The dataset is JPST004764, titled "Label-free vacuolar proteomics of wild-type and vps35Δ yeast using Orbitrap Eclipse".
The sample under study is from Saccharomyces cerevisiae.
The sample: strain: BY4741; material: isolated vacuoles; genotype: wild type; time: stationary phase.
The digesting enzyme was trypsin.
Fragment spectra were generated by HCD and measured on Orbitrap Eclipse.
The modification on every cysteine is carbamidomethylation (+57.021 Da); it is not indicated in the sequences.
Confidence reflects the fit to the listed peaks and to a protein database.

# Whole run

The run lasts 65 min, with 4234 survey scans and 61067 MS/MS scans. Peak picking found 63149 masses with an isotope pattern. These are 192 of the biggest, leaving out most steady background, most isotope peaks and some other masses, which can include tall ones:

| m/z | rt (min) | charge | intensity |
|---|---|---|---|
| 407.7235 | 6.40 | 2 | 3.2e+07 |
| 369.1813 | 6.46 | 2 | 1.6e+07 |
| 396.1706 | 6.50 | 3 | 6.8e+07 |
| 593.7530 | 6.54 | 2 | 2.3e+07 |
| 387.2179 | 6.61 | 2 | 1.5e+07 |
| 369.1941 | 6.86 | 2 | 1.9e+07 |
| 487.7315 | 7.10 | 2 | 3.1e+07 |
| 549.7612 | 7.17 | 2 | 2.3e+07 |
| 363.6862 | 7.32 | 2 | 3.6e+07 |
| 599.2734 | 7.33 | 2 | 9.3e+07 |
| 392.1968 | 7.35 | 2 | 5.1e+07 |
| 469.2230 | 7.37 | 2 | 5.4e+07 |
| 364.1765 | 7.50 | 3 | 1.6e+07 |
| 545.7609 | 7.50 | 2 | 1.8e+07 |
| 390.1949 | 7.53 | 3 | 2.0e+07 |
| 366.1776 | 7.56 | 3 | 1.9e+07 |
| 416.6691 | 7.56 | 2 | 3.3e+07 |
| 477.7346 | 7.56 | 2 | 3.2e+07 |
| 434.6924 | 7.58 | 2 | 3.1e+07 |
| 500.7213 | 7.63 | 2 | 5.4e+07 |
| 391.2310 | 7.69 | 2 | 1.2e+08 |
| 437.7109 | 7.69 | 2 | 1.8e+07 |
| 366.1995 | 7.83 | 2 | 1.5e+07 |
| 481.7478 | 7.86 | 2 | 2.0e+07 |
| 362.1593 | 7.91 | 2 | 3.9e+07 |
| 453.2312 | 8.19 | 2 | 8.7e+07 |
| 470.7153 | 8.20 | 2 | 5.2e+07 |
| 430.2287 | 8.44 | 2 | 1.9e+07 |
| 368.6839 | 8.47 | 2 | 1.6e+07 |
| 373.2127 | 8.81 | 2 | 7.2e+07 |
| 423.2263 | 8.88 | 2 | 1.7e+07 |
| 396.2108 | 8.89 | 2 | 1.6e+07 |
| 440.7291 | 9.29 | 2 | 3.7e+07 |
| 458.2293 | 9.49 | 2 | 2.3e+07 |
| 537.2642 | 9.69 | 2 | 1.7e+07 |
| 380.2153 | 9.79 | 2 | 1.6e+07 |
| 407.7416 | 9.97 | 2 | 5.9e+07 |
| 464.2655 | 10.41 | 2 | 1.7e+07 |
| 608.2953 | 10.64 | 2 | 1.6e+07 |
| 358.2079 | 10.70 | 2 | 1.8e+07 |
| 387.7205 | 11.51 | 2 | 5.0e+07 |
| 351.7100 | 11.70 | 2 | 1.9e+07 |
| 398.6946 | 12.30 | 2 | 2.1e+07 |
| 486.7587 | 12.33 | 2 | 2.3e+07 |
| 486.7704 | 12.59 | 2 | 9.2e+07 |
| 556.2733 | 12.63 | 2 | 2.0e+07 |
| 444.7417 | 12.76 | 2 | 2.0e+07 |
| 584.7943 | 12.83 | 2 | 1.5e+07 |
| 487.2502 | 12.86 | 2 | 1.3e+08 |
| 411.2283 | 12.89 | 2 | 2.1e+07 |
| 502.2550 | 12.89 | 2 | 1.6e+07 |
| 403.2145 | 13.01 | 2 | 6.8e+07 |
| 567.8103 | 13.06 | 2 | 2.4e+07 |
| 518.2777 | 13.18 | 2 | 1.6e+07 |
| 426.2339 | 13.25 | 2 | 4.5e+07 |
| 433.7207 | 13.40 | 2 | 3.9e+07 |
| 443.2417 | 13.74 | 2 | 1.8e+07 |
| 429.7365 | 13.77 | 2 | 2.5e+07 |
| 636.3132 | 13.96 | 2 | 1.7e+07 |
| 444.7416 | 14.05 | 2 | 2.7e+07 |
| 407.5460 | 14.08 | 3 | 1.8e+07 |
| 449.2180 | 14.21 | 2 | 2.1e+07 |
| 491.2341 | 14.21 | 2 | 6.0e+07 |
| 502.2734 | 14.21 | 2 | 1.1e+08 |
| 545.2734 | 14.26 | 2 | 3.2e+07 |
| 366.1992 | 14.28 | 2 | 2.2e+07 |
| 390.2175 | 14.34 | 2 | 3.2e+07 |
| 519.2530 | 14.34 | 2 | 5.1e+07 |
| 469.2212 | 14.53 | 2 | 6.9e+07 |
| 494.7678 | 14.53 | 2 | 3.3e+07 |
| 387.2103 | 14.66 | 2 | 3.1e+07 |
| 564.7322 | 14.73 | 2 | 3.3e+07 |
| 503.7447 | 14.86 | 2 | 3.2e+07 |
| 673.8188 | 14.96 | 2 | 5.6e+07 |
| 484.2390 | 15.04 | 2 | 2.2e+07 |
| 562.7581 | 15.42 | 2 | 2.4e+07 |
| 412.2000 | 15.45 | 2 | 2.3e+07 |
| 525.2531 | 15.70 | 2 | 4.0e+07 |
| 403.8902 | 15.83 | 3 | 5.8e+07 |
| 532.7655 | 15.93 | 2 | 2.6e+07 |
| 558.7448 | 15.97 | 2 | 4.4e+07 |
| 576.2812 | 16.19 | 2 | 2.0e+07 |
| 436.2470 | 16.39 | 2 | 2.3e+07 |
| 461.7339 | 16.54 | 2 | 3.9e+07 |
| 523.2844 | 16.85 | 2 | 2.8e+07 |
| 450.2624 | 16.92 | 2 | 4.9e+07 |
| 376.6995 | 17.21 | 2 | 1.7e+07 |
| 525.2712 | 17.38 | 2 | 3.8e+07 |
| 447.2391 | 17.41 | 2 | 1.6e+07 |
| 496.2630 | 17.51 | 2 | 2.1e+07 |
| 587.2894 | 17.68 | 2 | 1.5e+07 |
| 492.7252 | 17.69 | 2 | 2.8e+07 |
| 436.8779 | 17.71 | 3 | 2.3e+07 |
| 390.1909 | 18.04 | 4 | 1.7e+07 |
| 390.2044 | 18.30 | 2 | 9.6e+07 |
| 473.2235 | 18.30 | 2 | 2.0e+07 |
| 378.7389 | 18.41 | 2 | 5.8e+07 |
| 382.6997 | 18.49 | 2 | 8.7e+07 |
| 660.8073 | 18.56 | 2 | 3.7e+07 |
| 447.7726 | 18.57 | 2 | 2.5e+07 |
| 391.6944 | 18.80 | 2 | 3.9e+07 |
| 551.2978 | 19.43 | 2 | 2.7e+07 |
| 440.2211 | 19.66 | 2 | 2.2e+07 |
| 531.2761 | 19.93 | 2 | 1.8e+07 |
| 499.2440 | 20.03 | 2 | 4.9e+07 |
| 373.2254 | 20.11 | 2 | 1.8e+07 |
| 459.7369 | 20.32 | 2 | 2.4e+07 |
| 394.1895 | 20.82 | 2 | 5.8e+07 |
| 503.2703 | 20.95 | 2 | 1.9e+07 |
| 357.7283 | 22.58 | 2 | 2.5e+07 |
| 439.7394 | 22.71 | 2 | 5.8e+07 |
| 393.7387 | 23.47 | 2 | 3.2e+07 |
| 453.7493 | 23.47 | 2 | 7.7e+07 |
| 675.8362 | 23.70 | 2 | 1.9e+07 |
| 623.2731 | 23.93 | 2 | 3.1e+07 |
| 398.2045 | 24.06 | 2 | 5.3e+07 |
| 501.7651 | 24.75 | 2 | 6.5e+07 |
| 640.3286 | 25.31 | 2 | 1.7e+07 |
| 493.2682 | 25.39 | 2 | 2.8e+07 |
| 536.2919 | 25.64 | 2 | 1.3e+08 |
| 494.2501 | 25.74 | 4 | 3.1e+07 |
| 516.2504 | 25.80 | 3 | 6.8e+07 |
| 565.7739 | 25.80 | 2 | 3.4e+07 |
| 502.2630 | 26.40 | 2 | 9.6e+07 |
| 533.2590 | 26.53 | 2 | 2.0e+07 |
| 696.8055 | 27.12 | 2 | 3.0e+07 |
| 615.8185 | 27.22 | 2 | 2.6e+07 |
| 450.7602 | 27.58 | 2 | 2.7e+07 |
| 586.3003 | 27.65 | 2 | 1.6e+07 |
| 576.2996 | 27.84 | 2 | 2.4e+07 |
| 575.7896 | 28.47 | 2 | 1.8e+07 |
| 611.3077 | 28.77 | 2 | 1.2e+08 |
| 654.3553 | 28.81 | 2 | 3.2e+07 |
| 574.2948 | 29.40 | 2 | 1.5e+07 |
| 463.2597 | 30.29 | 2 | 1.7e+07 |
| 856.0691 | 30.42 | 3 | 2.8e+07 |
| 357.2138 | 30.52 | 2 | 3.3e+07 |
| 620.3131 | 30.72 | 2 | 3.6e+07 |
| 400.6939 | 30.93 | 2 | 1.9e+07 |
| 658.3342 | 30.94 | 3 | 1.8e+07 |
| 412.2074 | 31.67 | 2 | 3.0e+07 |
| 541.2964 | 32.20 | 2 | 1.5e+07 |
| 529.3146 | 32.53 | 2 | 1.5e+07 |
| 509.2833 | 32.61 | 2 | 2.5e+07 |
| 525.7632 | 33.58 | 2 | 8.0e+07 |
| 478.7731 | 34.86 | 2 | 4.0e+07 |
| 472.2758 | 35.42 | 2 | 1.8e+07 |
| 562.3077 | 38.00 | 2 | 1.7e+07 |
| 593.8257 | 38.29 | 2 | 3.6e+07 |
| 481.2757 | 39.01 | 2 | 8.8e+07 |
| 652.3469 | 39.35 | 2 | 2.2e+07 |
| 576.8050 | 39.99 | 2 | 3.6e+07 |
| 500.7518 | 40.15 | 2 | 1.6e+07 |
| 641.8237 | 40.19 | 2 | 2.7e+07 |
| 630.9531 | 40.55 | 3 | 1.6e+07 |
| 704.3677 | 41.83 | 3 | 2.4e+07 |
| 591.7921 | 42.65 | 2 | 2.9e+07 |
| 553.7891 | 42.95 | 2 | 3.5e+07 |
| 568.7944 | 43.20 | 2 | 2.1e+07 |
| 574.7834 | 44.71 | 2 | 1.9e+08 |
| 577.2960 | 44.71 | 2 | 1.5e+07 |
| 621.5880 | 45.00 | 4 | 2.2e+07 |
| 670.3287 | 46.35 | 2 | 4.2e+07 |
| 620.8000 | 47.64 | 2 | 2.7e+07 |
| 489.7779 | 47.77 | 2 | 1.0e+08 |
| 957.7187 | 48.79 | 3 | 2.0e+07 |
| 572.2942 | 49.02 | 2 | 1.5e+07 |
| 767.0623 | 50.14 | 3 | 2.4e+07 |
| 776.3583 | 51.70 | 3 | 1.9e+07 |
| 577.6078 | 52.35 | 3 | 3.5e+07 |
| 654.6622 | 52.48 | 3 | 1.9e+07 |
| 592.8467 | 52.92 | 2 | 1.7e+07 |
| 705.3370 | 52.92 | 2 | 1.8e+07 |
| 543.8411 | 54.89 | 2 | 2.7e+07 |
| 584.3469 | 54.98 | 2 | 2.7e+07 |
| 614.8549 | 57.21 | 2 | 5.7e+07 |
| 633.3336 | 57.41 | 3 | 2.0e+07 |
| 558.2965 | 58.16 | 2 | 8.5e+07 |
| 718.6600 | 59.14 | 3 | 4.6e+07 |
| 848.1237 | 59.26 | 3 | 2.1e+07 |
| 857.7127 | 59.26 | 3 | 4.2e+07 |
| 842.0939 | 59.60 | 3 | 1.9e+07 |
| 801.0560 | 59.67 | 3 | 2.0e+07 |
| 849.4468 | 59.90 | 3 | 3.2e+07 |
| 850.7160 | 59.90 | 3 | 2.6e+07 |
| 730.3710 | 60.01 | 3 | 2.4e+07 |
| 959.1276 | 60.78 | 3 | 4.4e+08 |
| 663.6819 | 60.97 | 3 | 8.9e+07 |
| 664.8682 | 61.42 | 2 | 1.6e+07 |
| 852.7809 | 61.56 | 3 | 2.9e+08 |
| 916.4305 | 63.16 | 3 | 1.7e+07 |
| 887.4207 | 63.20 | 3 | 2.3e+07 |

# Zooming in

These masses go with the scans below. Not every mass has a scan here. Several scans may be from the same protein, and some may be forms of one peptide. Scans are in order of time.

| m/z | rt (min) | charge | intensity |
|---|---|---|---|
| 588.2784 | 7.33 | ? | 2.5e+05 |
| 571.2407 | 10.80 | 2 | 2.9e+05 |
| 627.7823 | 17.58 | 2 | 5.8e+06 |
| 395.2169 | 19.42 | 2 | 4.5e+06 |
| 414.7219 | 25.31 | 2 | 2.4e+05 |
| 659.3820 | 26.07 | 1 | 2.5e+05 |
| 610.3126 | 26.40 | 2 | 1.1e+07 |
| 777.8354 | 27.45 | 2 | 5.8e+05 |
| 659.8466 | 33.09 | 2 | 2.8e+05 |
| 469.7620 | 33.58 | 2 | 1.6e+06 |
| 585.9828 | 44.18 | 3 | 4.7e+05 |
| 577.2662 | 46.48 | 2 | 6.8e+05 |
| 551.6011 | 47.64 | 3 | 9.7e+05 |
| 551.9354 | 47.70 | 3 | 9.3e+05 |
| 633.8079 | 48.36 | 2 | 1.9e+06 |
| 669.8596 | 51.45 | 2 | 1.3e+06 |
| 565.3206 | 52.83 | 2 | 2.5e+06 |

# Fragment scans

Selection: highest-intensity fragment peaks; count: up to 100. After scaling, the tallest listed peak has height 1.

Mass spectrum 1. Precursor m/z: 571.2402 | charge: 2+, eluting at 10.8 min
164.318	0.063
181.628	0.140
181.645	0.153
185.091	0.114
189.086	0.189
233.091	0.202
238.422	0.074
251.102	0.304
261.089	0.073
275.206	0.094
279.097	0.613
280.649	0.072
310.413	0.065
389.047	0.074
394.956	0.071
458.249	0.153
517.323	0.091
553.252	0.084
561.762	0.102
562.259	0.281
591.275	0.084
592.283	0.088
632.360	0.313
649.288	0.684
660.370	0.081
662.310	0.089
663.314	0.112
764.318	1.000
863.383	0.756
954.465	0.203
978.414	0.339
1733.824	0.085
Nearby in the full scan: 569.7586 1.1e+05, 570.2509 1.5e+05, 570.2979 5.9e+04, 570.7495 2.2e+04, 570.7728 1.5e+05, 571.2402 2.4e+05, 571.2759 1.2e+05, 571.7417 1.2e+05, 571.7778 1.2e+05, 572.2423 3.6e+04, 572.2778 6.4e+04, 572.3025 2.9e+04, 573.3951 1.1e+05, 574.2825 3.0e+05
Fragment matches: y5+ (562.259) | y6+ (649.288) | y7+ (764.318) | y8+ (863.383) | y9+ (978.414) | b2+ (279.097) | b2-H2O+ (261.089) | a2+ (251.102)
Sequence: YDVDSSNEGR (99%)

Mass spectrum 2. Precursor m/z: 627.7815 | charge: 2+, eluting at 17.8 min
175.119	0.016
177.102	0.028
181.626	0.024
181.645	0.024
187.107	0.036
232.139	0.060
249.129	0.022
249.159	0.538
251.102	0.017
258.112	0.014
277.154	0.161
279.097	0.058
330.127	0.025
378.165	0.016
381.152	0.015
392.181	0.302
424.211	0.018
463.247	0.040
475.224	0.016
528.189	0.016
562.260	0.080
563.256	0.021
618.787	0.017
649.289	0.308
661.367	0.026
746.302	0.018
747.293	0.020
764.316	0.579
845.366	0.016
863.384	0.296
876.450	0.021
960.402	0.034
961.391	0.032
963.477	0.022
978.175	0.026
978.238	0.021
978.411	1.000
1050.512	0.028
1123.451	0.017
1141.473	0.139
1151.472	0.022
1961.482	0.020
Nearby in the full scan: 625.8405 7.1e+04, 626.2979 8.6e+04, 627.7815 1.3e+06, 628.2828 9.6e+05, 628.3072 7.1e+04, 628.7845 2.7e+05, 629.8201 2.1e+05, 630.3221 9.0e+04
Relative to scan 1, the neutral mass is about 113.08 Da heavier. Shared peaks include that scan's y5+, y6+, y7+, y8+ and y9+. Moved by the same mass: scan 1's b2+ to 392.181 (b3+ here).
Fragment matches: y1+ (175.119) | y2+ (232.139) | y4+ (475.224) | y5+ (562.260) | y6+ (649.289) | y7+ (764.316) | y8+ (863.384) | y9+ (978.411) | y10+ (1141.473) | b2+ (277.154) | b3+ (392.181) | y7-H2O+ (746.302) | y7-NH3+ (747.293) | y8-H2O+ (845.366) | y9-H2O+ (960.402) | y9-NH3+ (961.391) | a2+ (249.159) | int. YD-CO (251.102) | int. YD (279.097) | int. DVD (330.127) | int. YDV (378.165)
Sequence: LYDVDSSNEGR (99%)

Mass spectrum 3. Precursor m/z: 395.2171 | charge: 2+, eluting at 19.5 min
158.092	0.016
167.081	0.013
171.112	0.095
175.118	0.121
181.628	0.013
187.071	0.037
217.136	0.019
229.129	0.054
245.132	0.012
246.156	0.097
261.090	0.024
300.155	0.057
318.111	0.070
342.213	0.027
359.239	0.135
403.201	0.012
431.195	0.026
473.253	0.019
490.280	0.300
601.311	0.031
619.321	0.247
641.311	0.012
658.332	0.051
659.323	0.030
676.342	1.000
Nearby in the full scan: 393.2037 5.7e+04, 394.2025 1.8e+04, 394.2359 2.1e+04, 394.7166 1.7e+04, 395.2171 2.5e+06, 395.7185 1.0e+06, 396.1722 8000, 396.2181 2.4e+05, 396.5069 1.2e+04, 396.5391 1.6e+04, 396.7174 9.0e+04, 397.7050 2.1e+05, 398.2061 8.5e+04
Fragment matches: y1+ (175.118) | y2+ (246.156) | y3+ (359.239) | y4+ (490.280) | y5+ (619.321) | y6+ (676.342) | b2+ (171.112) | b3+ (300.155) | b4+ (431.195) | y1-NH3+ (158.092) | y2-NH3+ (229.129) | y3-NH3+ (342.213) | y4-NH3+ (473.253) | y5-H2O+ (601.311) | y6-H2O+ (658.332) | a4+ (403.201) | int. GE (187.071) | int. MI-CO (217.136) | int. MI (245.132) | int. EM (261.090) | int. GEM (318.111)
Sequence: LGEMIAR (99%)

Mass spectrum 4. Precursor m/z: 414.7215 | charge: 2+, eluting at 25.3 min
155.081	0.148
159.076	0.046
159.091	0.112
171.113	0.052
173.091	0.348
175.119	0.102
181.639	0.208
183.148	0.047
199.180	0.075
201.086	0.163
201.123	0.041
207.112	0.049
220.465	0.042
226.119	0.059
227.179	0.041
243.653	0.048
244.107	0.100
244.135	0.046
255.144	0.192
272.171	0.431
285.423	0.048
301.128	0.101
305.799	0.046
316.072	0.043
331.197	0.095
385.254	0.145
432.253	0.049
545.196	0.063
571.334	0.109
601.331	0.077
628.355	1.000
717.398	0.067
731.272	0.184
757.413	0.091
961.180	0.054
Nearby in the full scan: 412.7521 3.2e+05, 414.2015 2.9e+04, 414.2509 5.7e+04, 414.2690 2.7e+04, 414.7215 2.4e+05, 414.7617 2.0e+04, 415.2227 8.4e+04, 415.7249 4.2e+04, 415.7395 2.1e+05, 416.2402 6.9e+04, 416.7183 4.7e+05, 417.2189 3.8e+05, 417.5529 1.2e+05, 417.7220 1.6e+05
Fragment matches: y1+ (175.119) | y2+ (272.171) | y3+ (385.254) | y4+ (571.334) | y5+ (628.355) | b2+ (201.086) | y2-NH3+ (255.144) | a2+ (173.091) | int. GW (244.107) | immonium W (159.091)
Sequence: AEGWIPR (99%)

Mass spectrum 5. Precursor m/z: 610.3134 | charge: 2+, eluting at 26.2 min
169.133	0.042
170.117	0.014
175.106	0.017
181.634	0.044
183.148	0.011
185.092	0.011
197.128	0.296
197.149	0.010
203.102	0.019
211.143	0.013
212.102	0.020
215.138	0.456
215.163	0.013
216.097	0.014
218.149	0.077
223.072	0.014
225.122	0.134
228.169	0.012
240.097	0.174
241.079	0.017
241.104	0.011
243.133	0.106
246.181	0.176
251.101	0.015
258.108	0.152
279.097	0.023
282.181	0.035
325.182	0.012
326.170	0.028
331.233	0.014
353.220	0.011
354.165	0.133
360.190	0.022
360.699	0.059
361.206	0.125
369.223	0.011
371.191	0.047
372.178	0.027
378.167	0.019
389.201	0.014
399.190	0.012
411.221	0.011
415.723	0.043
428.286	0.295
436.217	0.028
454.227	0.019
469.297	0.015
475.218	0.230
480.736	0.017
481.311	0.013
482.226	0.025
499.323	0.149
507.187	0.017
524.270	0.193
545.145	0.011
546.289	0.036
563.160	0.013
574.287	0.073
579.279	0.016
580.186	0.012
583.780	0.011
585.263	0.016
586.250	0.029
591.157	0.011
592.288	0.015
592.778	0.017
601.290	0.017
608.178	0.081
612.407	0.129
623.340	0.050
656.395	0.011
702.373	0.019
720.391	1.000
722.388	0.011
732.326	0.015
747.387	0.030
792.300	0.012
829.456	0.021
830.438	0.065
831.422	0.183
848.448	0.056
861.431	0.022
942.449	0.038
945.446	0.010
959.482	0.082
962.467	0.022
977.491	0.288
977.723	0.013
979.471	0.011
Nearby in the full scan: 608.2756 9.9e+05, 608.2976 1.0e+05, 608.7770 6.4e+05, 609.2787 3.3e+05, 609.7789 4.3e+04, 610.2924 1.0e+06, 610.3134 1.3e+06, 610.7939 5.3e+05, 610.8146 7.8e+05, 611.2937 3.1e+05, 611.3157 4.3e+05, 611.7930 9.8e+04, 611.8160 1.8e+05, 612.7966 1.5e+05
Fragment matches: y2+ (246.181) | y3+ (361.206) | y4+ (524.270) | y5+ (623.340) | y6+ (720.391) | y6++ (360.699) | y7+ (848.448) | y8+ (977.491) | b2+ (243.133) | b3+ (372.178) | y2-H2O+ (228.169) | y7-H2O+ (830.438) | y7-NH3+ (831.422) | y7-H2O++ (415.723) | y8-H2O+ (959.482) | y8-NH3++ (480.736) | b2-H2O+ (225.122) | b3-H2O+ (354.165) | b4-H2O+ (482.226) | b5-H2O+ (579.279) | a2+ (215.138) | int. PV-CO (169.133) | int. PV (197.128) | int. EQ-H2O (240.097) | int. YD-CO (251.101) | int. EQ (258.108) | int. YD (279.097) | int. PVY (360.190) | int. IEQ (371.191) | int. VYD (378.167) | int. EQPV (454.227) | int. PVYD (475.218) | int. PVYDV (574.287)
Sequence: EIEQPVYDVK (99%)

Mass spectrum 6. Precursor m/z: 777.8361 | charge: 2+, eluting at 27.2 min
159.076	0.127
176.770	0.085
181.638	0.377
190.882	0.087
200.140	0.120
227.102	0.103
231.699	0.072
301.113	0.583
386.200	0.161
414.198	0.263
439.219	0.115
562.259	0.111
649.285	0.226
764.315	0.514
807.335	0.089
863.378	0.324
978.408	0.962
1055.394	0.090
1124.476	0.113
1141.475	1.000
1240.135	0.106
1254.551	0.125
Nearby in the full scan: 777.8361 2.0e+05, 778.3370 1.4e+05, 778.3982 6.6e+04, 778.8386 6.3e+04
Compared with scan 2, the neutral mass is about 300.11 Da heavier. The peaks in common include that scan's y5+, y6+, y7+, y8+, y9+ and y10+.
Fragment matches: y5+ (562.259) | y6+ (649.285) | y7+ (764.315) | y8+ (863.378) | y9+ (978.408) | y10+ (1141.475) | y11+ (1254.551) | b3+ (301.113) | b4+ (414.198) | a2+ (159.076) | a4+ (386.200)
Sequence: DANLYDVDSSNEGR (99%)

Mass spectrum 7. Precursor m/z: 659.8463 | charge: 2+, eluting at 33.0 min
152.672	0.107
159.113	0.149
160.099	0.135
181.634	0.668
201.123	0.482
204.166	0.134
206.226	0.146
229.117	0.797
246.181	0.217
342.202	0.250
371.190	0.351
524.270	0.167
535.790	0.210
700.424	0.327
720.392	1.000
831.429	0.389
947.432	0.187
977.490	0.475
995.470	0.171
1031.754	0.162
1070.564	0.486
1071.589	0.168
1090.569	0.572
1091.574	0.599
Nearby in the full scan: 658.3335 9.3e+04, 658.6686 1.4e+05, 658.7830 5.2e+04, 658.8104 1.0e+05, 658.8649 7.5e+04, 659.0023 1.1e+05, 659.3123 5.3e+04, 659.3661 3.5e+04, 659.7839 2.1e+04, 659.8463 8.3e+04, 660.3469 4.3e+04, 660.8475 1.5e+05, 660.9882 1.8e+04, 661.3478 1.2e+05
Relative to scan 5, the neutral mass is about 99.07 Da heavier. Shared peaks include scan 5's y2+, y4+, y6+ and y8+. Moved by the same mass: that scan's b2+ to 342.202 (b3+ here).
Fragment matches: y2+ (246.181) | y4+ (524.270) | y6+ (720.392) | y8+ (977.490) | y9+ (1090.569) | b2+ (229.117) | b3+ (342.202) | y7-NH3+ (831.429) | a2+ (201.123) | int. IEQ (371.190) | y9+ isotope (1091.574)
Sequence: VEIEQPVYDVK (99%)

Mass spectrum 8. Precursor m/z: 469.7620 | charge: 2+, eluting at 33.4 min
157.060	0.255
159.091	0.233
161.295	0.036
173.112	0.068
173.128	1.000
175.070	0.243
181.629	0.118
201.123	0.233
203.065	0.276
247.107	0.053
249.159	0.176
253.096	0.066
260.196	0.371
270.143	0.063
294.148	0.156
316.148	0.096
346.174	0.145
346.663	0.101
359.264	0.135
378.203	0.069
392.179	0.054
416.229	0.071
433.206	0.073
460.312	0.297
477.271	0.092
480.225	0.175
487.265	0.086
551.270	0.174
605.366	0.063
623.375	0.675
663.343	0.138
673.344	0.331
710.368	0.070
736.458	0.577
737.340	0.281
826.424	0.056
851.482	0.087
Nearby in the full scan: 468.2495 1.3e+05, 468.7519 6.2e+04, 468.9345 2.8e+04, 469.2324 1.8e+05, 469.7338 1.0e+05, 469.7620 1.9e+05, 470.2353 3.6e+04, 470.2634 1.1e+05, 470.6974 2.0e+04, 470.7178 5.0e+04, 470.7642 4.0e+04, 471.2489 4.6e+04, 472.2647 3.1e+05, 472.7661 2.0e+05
Fragment matches: y2+ (260.196) | y3+ (359.264) | y4+ (460.312) | y5+ (623.375) | y6+ (736.458) | y7+ (851.482) | b2+ (203.065) | b3+ (316.148) | y5-H2O+ (605.366) | a2+ (175.070) | int. LYT (378.203) | int. DLY (392.179) | int. LYTV (477.271)
Sequence: SDLYTVLK (99%)

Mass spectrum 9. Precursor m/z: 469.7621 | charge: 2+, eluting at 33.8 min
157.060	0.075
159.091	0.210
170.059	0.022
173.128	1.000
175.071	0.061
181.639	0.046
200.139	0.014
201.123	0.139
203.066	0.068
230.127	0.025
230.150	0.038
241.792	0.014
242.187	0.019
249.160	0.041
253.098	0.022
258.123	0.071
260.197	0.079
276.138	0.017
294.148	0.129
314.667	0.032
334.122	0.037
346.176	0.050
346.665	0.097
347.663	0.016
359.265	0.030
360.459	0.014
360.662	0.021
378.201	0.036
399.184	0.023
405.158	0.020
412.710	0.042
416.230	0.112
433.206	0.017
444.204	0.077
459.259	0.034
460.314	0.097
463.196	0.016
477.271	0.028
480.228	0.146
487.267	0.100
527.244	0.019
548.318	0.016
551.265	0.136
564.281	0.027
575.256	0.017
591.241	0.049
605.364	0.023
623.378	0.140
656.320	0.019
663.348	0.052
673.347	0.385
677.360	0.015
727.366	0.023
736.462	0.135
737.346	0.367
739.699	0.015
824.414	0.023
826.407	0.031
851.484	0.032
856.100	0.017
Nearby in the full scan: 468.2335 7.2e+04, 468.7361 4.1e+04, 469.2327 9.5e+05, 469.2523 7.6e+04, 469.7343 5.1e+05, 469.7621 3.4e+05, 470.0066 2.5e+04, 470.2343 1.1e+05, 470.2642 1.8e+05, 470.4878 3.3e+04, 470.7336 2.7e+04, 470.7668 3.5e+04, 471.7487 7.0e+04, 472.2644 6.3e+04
Same precursor as scan 8 and at about the same time. Shared peaks include that scan's b2+, y2+, y3+, y4+, y5+, y6+ and y7+.
Fragment matches: y2+ (260.197) | y3+ (359.265) | y4+ (460.314) | y5+ (623.378) | y6+ (736.462) | y7+ (851.484) | b2+ (203.066) | y2-H2O+ (242.187) | y5-H2O+ (605.364) | a2+ (175.071)
Sequence: SDLYTVLK (90%)

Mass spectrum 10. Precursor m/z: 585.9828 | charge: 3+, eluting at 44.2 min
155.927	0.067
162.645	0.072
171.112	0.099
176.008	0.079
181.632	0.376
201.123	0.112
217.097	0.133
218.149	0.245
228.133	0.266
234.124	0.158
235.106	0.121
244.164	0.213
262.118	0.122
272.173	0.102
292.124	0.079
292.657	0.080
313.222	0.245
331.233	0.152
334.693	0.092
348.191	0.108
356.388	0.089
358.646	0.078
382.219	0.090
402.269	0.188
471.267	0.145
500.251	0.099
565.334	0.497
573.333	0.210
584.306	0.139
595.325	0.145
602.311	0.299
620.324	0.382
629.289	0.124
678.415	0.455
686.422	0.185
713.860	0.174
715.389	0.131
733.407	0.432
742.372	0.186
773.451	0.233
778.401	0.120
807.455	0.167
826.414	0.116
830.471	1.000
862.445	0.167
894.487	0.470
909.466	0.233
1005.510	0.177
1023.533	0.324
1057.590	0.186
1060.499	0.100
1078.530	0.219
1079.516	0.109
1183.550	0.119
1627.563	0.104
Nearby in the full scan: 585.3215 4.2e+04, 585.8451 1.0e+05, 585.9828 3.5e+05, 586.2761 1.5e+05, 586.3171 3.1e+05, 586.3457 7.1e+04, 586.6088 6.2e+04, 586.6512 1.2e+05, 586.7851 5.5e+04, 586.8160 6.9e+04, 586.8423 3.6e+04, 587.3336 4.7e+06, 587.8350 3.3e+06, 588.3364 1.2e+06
Fragment matches: y2+ (218.149) | y3+ (331.233) | y4+ (402.269) | y5+ (565.334) | y6+ (678.415) | y7+ (807.455) | y8+ (894.487) | y9+ (1023.533) | b6+ (620.324) | b7+ (733.407) | b8+ (862.445) | b10+ (1078.530) | y2-NH3+ (201.123) | y3-H2O+ (313.222) | b6-H2O+ (602.311) | b7-H2O+ (715.389) | int. YA (235.106) | int. LYA (348.191)
Sequence: KTTSTTLESELYAIAK (99%)

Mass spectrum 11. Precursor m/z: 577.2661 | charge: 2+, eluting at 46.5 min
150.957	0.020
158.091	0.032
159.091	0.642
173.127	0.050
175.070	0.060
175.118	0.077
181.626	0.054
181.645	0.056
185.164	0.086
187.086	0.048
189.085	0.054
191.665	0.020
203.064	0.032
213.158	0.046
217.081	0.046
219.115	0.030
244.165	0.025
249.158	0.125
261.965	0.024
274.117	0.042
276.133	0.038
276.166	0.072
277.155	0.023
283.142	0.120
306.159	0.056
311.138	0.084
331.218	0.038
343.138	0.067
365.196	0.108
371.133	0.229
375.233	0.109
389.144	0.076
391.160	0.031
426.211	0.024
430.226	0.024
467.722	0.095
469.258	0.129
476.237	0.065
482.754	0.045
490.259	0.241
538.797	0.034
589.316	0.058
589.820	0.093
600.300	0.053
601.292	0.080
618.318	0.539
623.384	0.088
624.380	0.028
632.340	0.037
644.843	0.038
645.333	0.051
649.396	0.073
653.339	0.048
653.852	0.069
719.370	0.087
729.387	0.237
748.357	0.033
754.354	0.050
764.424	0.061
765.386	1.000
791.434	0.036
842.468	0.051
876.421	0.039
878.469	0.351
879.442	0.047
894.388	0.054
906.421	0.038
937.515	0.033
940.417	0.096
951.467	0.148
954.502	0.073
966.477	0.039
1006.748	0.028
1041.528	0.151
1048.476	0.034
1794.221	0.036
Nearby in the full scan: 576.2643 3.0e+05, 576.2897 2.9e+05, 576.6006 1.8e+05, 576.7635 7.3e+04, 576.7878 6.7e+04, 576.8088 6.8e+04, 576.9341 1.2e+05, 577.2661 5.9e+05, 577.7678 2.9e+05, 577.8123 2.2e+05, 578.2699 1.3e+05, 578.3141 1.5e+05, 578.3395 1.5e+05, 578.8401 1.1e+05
Fragment matches: y1+ (175.118) | y2+ (276.166) | y3+ (375.233) | y4+ (490.259) | y5+ (618.318) | y6+ (765.386) | y7+ (951.467) | y7++ (476.237) | b2+ (203.064) | b3+ (389.144) | y1-NH3+ (158.091) | y5-NH3+ (601.292) | y6-NH3+ (748.357) | y7-NH3++ (467.722) | b3-H2O+ (371.133) | a2+ (175.070) | int. SW (274.117) | int. FQ (276.133) | int. FQD (391.160) | immonium W (159.091)
Sequence: DSWFQDVTR (99%)

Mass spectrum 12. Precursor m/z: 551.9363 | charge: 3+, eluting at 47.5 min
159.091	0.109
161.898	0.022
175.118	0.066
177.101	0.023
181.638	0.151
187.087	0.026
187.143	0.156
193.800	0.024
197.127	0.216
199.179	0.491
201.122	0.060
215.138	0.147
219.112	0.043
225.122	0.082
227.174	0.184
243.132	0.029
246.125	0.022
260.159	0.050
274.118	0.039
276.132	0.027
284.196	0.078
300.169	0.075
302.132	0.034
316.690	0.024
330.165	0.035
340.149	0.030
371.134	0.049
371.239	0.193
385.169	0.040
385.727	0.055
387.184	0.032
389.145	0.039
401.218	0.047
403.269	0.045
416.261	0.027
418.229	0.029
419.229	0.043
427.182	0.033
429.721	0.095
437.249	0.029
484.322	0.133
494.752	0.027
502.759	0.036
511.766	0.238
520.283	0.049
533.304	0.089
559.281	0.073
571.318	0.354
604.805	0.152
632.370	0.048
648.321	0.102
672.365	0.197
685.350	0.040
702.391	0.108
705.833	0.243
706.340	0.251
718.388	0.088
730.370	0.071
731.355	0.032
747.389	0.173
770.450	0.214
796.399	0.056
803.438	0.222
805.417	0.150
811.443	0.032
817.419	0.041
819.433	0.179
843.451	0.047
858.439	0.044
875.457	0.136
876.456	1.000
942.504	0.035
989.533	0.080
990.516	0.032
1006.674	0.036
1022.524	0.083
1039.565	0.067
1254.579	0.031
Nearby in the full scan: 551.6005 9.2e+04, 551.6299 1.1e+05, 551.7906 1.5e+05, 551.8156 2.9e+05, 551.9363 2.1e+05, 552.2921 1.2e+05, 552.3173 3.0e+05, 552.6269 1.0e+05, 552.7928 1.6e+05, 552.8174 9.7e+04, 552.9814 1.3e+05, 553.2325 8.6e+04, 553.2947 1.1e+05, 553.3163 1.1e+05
Fragment matches: y4+ (533.304) | y5+ (632.370) | y5++ (316.690) | y7+ (875.457) | y8+ (1022.524) | y8++ (511.766) | y9++ (604.805) | y10++ (648.321) | y11++ (705.833) | b2+ (243.132) | y6-NH3+ (730.370) | y7-NH3++ (429.721) | y8-H2O++ (502.759) | b2-H2O+ (225.122) | b3-H2O+ (340.149) | b4-H2O+ (427.182) | a2+ (215.138) | a3+ (330.165) | int. DSW-H2O (371.134) | int. DSW (389.145) | immonium W (159.091) | y11++ isotope (706.340) | y7+ isotope (876.456)
Sequence: ELDSWFQDVTREK picked at isotope +1 (99%)

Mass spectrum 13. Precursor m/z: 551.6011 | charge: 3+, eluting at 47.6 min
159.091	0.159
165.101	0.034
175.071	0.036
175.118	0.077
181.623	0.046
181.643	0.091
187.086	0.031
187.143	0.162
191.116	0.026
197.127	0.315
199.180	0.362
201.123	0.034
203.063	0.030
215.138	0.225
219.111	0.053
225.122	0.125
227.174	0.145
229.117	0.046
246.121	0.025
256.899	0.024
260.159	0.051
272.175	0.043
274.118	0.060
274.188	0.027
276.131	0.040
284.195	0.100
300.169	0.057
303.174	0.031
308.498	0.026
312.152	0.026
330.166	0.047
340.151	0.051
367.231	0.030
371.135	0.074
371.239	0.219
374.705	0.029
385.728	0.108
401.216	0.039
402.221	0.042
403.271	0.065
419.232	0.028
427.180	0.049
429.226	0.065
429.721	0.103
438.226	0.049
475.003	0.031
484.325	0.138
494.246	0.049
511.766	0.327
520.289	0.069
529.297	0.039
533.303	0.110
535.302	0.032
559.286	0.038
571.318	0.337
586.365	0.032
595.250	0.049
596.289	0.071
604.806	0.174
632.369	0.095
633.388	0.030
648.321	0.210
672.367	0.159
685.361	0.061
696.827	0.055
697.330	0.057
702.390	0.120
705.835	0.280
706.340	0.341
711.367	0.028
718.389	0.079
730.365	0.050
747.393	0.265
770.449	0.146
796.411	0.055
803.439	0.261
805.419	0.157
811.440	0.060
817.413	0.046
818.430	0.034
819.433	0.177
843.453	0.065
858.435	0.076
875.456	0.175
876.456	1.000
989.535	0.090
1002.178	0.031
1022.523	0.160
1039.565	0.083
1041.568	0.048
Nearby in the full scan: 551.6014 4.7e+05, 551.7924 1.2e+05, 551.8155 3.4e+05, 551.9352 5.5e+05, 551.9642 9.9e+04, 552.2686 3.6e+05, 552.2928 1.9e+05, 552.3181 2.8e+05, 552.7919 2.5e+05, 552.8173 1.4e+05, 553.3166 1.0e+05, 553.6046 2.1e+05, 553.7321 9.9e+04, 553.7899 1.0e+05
Fragment matches: y4+ (533.303) | y5+ (632.369) | y6+ (747.393) | y7+ (875.456) | y8+ (1022.523) | y8++ (511.766) | y9++ (604.806) | y10++ (648.321) | y11++ (705.835) | y6-NH3+ (730.365) | y7-NH3+ (858.435) | y7-H2O++ (429.226) | y7-NH3++ (429.721) | y9-NH3++ (596.289) | y11-H2O++ (696.827) | b2-H2O+ (225.122) | b3-H2O+ (340.151) | b4-H2O+ (427.180) | a2+ (215.138) | a3+ (330.166) | immonium W (159.091) | y11-H2O++ isotope (697.330) | y11++ isotope (706.340)
Sequence: ELDSWFQDVTREK (99%)

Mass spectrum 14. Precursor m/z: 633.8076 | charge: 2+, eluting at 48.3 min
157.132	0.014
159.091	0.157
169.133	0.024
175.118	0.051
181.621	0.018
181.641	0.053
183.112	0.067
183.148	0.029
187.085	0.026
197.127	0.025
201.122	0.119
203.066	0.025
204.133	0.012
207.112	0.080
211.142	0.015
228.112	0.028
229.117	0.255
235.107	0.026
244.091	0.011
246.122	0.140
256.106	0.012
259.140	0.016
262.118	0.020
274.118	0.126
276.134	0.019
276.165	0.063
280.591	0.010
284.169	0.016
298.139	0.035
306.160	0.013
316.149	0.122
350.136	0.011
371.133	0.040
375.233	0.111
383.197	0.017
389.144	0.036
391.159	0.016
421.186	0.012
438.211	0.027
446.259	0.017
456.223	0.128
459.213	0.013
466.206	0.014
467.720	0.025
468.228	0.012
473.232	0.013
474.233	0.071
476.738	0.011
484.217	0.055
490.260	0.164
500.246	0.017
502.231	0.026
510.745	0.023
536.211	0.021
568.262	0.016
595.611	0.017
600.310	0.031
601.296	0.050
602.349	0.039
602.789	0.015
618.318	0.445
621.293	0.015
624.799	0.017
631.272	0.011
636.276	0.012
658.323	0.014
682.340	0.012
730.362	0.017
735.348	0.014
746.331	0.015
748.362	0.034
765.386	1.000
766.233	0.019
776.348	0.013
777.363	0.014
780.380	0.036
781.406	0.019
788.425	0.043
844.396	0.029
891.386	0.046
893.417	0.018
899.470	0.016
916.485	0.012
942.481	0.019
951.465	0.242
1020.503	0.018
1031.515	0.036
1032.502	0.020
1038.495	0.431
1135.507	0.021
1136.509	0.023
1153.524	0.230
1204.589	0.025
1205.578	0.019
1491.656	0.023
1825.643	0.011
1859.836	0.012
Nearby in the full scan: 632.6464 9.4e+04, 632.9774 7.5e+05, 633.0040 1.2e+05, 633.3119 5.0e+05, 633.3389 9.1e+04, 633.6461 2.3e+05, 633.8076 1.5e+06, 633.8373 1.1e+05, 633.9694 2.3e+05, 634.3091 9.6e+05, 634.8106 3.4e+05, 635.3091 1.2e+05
Relative to scan 11, this peptide measures about 113.08 Da heavier. Recurring here: scan 11's y1+, y2+, y3+, y4+, y5+, y6+ and y7+. Shifted by that mass: scan 11's b2+ to 316.149 (b3+ here), b3+ to 502.231 (b4+ here).
Fragment matches: y1+ (175.118) | y2+ (276.165) | y3+ (375.233) | y4+ (490.260) | y5+ (618.318) | y6+ (765.386) | y6++ (383.197) | y7+ (951.465) | y8+ (1038.495) | y9+ (1153.524) | b2+ (229.117) | b3+ (316.149) | b4+ (502.231) | y2-NH3+ (259.140) | y4-NH3+ (473.232) | y5-H2O+ (600.310) | y5-NH3+ (601.296) | y6-NH3+ (748.362) | y7-NH3++ (467.720) | y8-H2O++ (510.745) | y9-H2O+ (1135.507) | y9-H2O++ (568.262) | b3-H2O+ (298.139) | b4-H2O+ (484.217) | a2+ (201.122) | a4+ (474.233) | parent-H2O++ (624.799) | int. DS (203.066) | int. QD (244.091) | int. SW-CO (246.122) | int. SW-H2O (256.106) | int. SW (274.118) | int. FQ (276.134) | int. DSW-H2O (371.133) | int. DSW (389.144) | int. FQD (391.159) | int. SWF (421.186) | int. DSWF (536.211) | immonium W (159.091) | y9-H2O+ isotope (1136.509)
Sequence: LDSWFQDVTR (99%)

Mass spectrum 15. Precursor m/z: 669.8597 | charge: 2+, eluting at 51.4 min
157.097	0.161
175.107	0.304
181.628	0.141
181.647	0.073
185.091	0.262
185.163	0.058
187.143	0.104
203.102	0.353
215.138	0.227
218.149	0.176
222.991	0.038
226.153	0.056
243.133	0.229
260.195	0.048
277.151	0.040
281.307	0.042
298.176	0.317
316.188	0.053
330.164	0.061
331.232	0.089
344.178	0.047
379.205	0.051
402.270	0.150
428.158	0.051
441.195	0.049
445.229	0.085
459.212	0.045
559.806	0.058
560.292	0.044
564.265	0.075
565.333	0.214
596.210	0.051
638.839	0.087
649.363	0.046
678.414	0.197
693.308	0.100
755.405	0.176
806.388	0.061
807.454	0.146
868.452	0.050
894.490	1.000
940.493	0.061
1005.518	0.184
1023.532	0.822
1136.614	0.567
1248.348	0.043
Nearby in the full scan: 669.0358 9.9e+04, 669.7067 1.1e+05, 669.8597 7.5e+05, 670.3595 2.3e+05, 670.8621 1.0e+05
Compared with scan 10, this peptide measures about 417.22 Da lighter. Recurring here: that scan's y2+, y3+, y4+, y5+, y6+, y7+, y8+ and y9+. Moved by the same mass: that scan's b6+ to 203.102 (b2+ here), b7+ to 316.188 (b3+ here), b8+ to 445.229 (b4+ here).
Fragment matches: y2+ (218.149) | y3+ (331.232) | y4+ (402.270) | y5+ (565.333) | y6+ (678.414) | y7+ (807.454) | y8+ (894.490) | y9+ (1023.532) | y10+ (1136.614) | b2+ (203.102) | b3+ (316.188) | b4+ (445.229) | y9-H2O+ (1005.518) | y10-H2O++ (559.806) | b2-H2O+ (185.091) | b3-H2O+ (298.176) | a2+ (175.107) | int. TL-CO (187.143) | int. TL (215.138) | int. LE (243.133) | int. LY (277.151) | int. LES (330.164) | int. TLE (344.178)
Sequence: TTLESELYAIAK (99%)

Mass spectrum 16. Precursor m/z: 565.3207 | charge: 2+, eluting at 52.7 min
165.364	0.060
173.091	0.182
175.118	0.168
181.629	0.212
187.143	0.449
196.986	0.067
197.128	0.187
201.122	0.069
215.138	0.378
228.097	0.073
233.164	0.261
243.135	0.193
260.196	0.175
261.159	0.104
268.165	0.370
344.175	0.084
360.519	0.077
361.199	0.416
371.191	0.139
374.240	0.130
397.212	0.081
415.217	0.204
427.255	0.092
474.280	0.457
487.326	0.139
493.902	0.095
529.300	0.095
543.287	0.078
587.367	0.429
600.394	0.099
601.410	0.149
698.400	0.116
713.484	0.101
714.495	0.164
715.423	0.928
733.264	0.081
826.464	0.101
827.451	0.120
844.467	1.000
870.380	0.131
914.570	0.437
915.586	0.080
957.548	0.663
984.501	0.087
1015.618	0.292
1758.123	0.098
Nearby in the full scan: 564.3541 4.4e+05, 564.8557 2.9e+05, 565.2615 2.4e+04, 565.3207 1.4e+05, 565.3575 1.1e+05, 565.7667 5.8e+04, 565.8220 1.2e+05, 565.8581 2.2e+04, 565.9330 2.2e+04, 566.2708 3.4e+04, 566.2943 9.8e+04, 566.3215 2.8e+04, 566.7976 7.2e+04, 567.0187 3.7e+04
Fragment matches: y1+ (175.118) | y2+ (361.199) | y3+ (474.280) | y4+ (587.367) | y5+ (715.423) | y6+ (844.467) | y7+ (957.548) | b2+ (173.091) | b4+ (415.217) | y2-NH3+ (344.175) | y5-NH3+ (698.400) | b3-H2O+ (268.165) | b4-H2O+ (397.212) | int. TL-CO (187.143) | int. TL-H2O (197.128) | int. TL (215.138) | int. LE (243.135) | int. LEQ (371.191)
Sequence: ATLEQILWR (99%)

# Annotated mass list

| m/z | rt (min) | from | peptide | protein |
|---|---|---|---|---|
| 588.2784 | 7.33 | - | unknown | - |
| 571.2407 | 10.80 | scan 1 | YDVDSSNEGR | VPH1 |
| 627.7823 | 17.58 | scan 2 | LYDVDSSNEGR | VPH1 |
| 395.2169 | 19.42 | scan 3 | LGEMIAR | VPH1 |
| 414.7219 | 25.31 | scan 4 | AEGWIPR | VPH1 |
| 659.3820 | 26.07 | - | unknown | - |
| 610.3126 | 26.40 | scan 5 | EIEQPVYDVK | VPH1 |
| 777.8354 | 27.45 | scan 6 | DANLYDVDSSNEGR | VPH1 |
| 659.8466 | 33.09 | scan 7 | VEIEQPVYDVK | VPH1 |
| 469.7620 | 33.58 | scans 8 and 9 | SDLYTVLK | VPH1 |
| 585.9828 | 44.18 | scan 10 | KTTSTTLESELYAIAK | VPH1 |
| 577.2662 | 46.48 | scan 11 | DSWFQDVTR | VPH1 |
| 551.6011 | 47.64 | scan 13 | ELDSWFQDVTREK | VPH1 |
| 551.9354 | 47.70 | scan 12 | ELDSWFQDVTREK picked at isotope +1 | VPH1 |
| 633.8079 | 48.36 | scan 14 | LDSWFQDVTR | VPH1 |
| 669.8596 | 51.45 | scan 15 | TTLESELYAIAK | VPH1 |
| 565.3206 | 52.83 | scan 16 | ATLEQILWR | VPH1 |

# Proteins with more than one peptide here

- Scans 1, 2, 3, 4, 5, 6, 7, 8, 9, 10, 11, 12, 13, 14, 15 and 16: 14 peptides of V-type proton ATPase subunit a, vacuolar isoform (VPH1, P32563). These scans cover residues 197-205, 216-226, 257-270, 282-317, 337-343 and 353-359 of its 840 residues.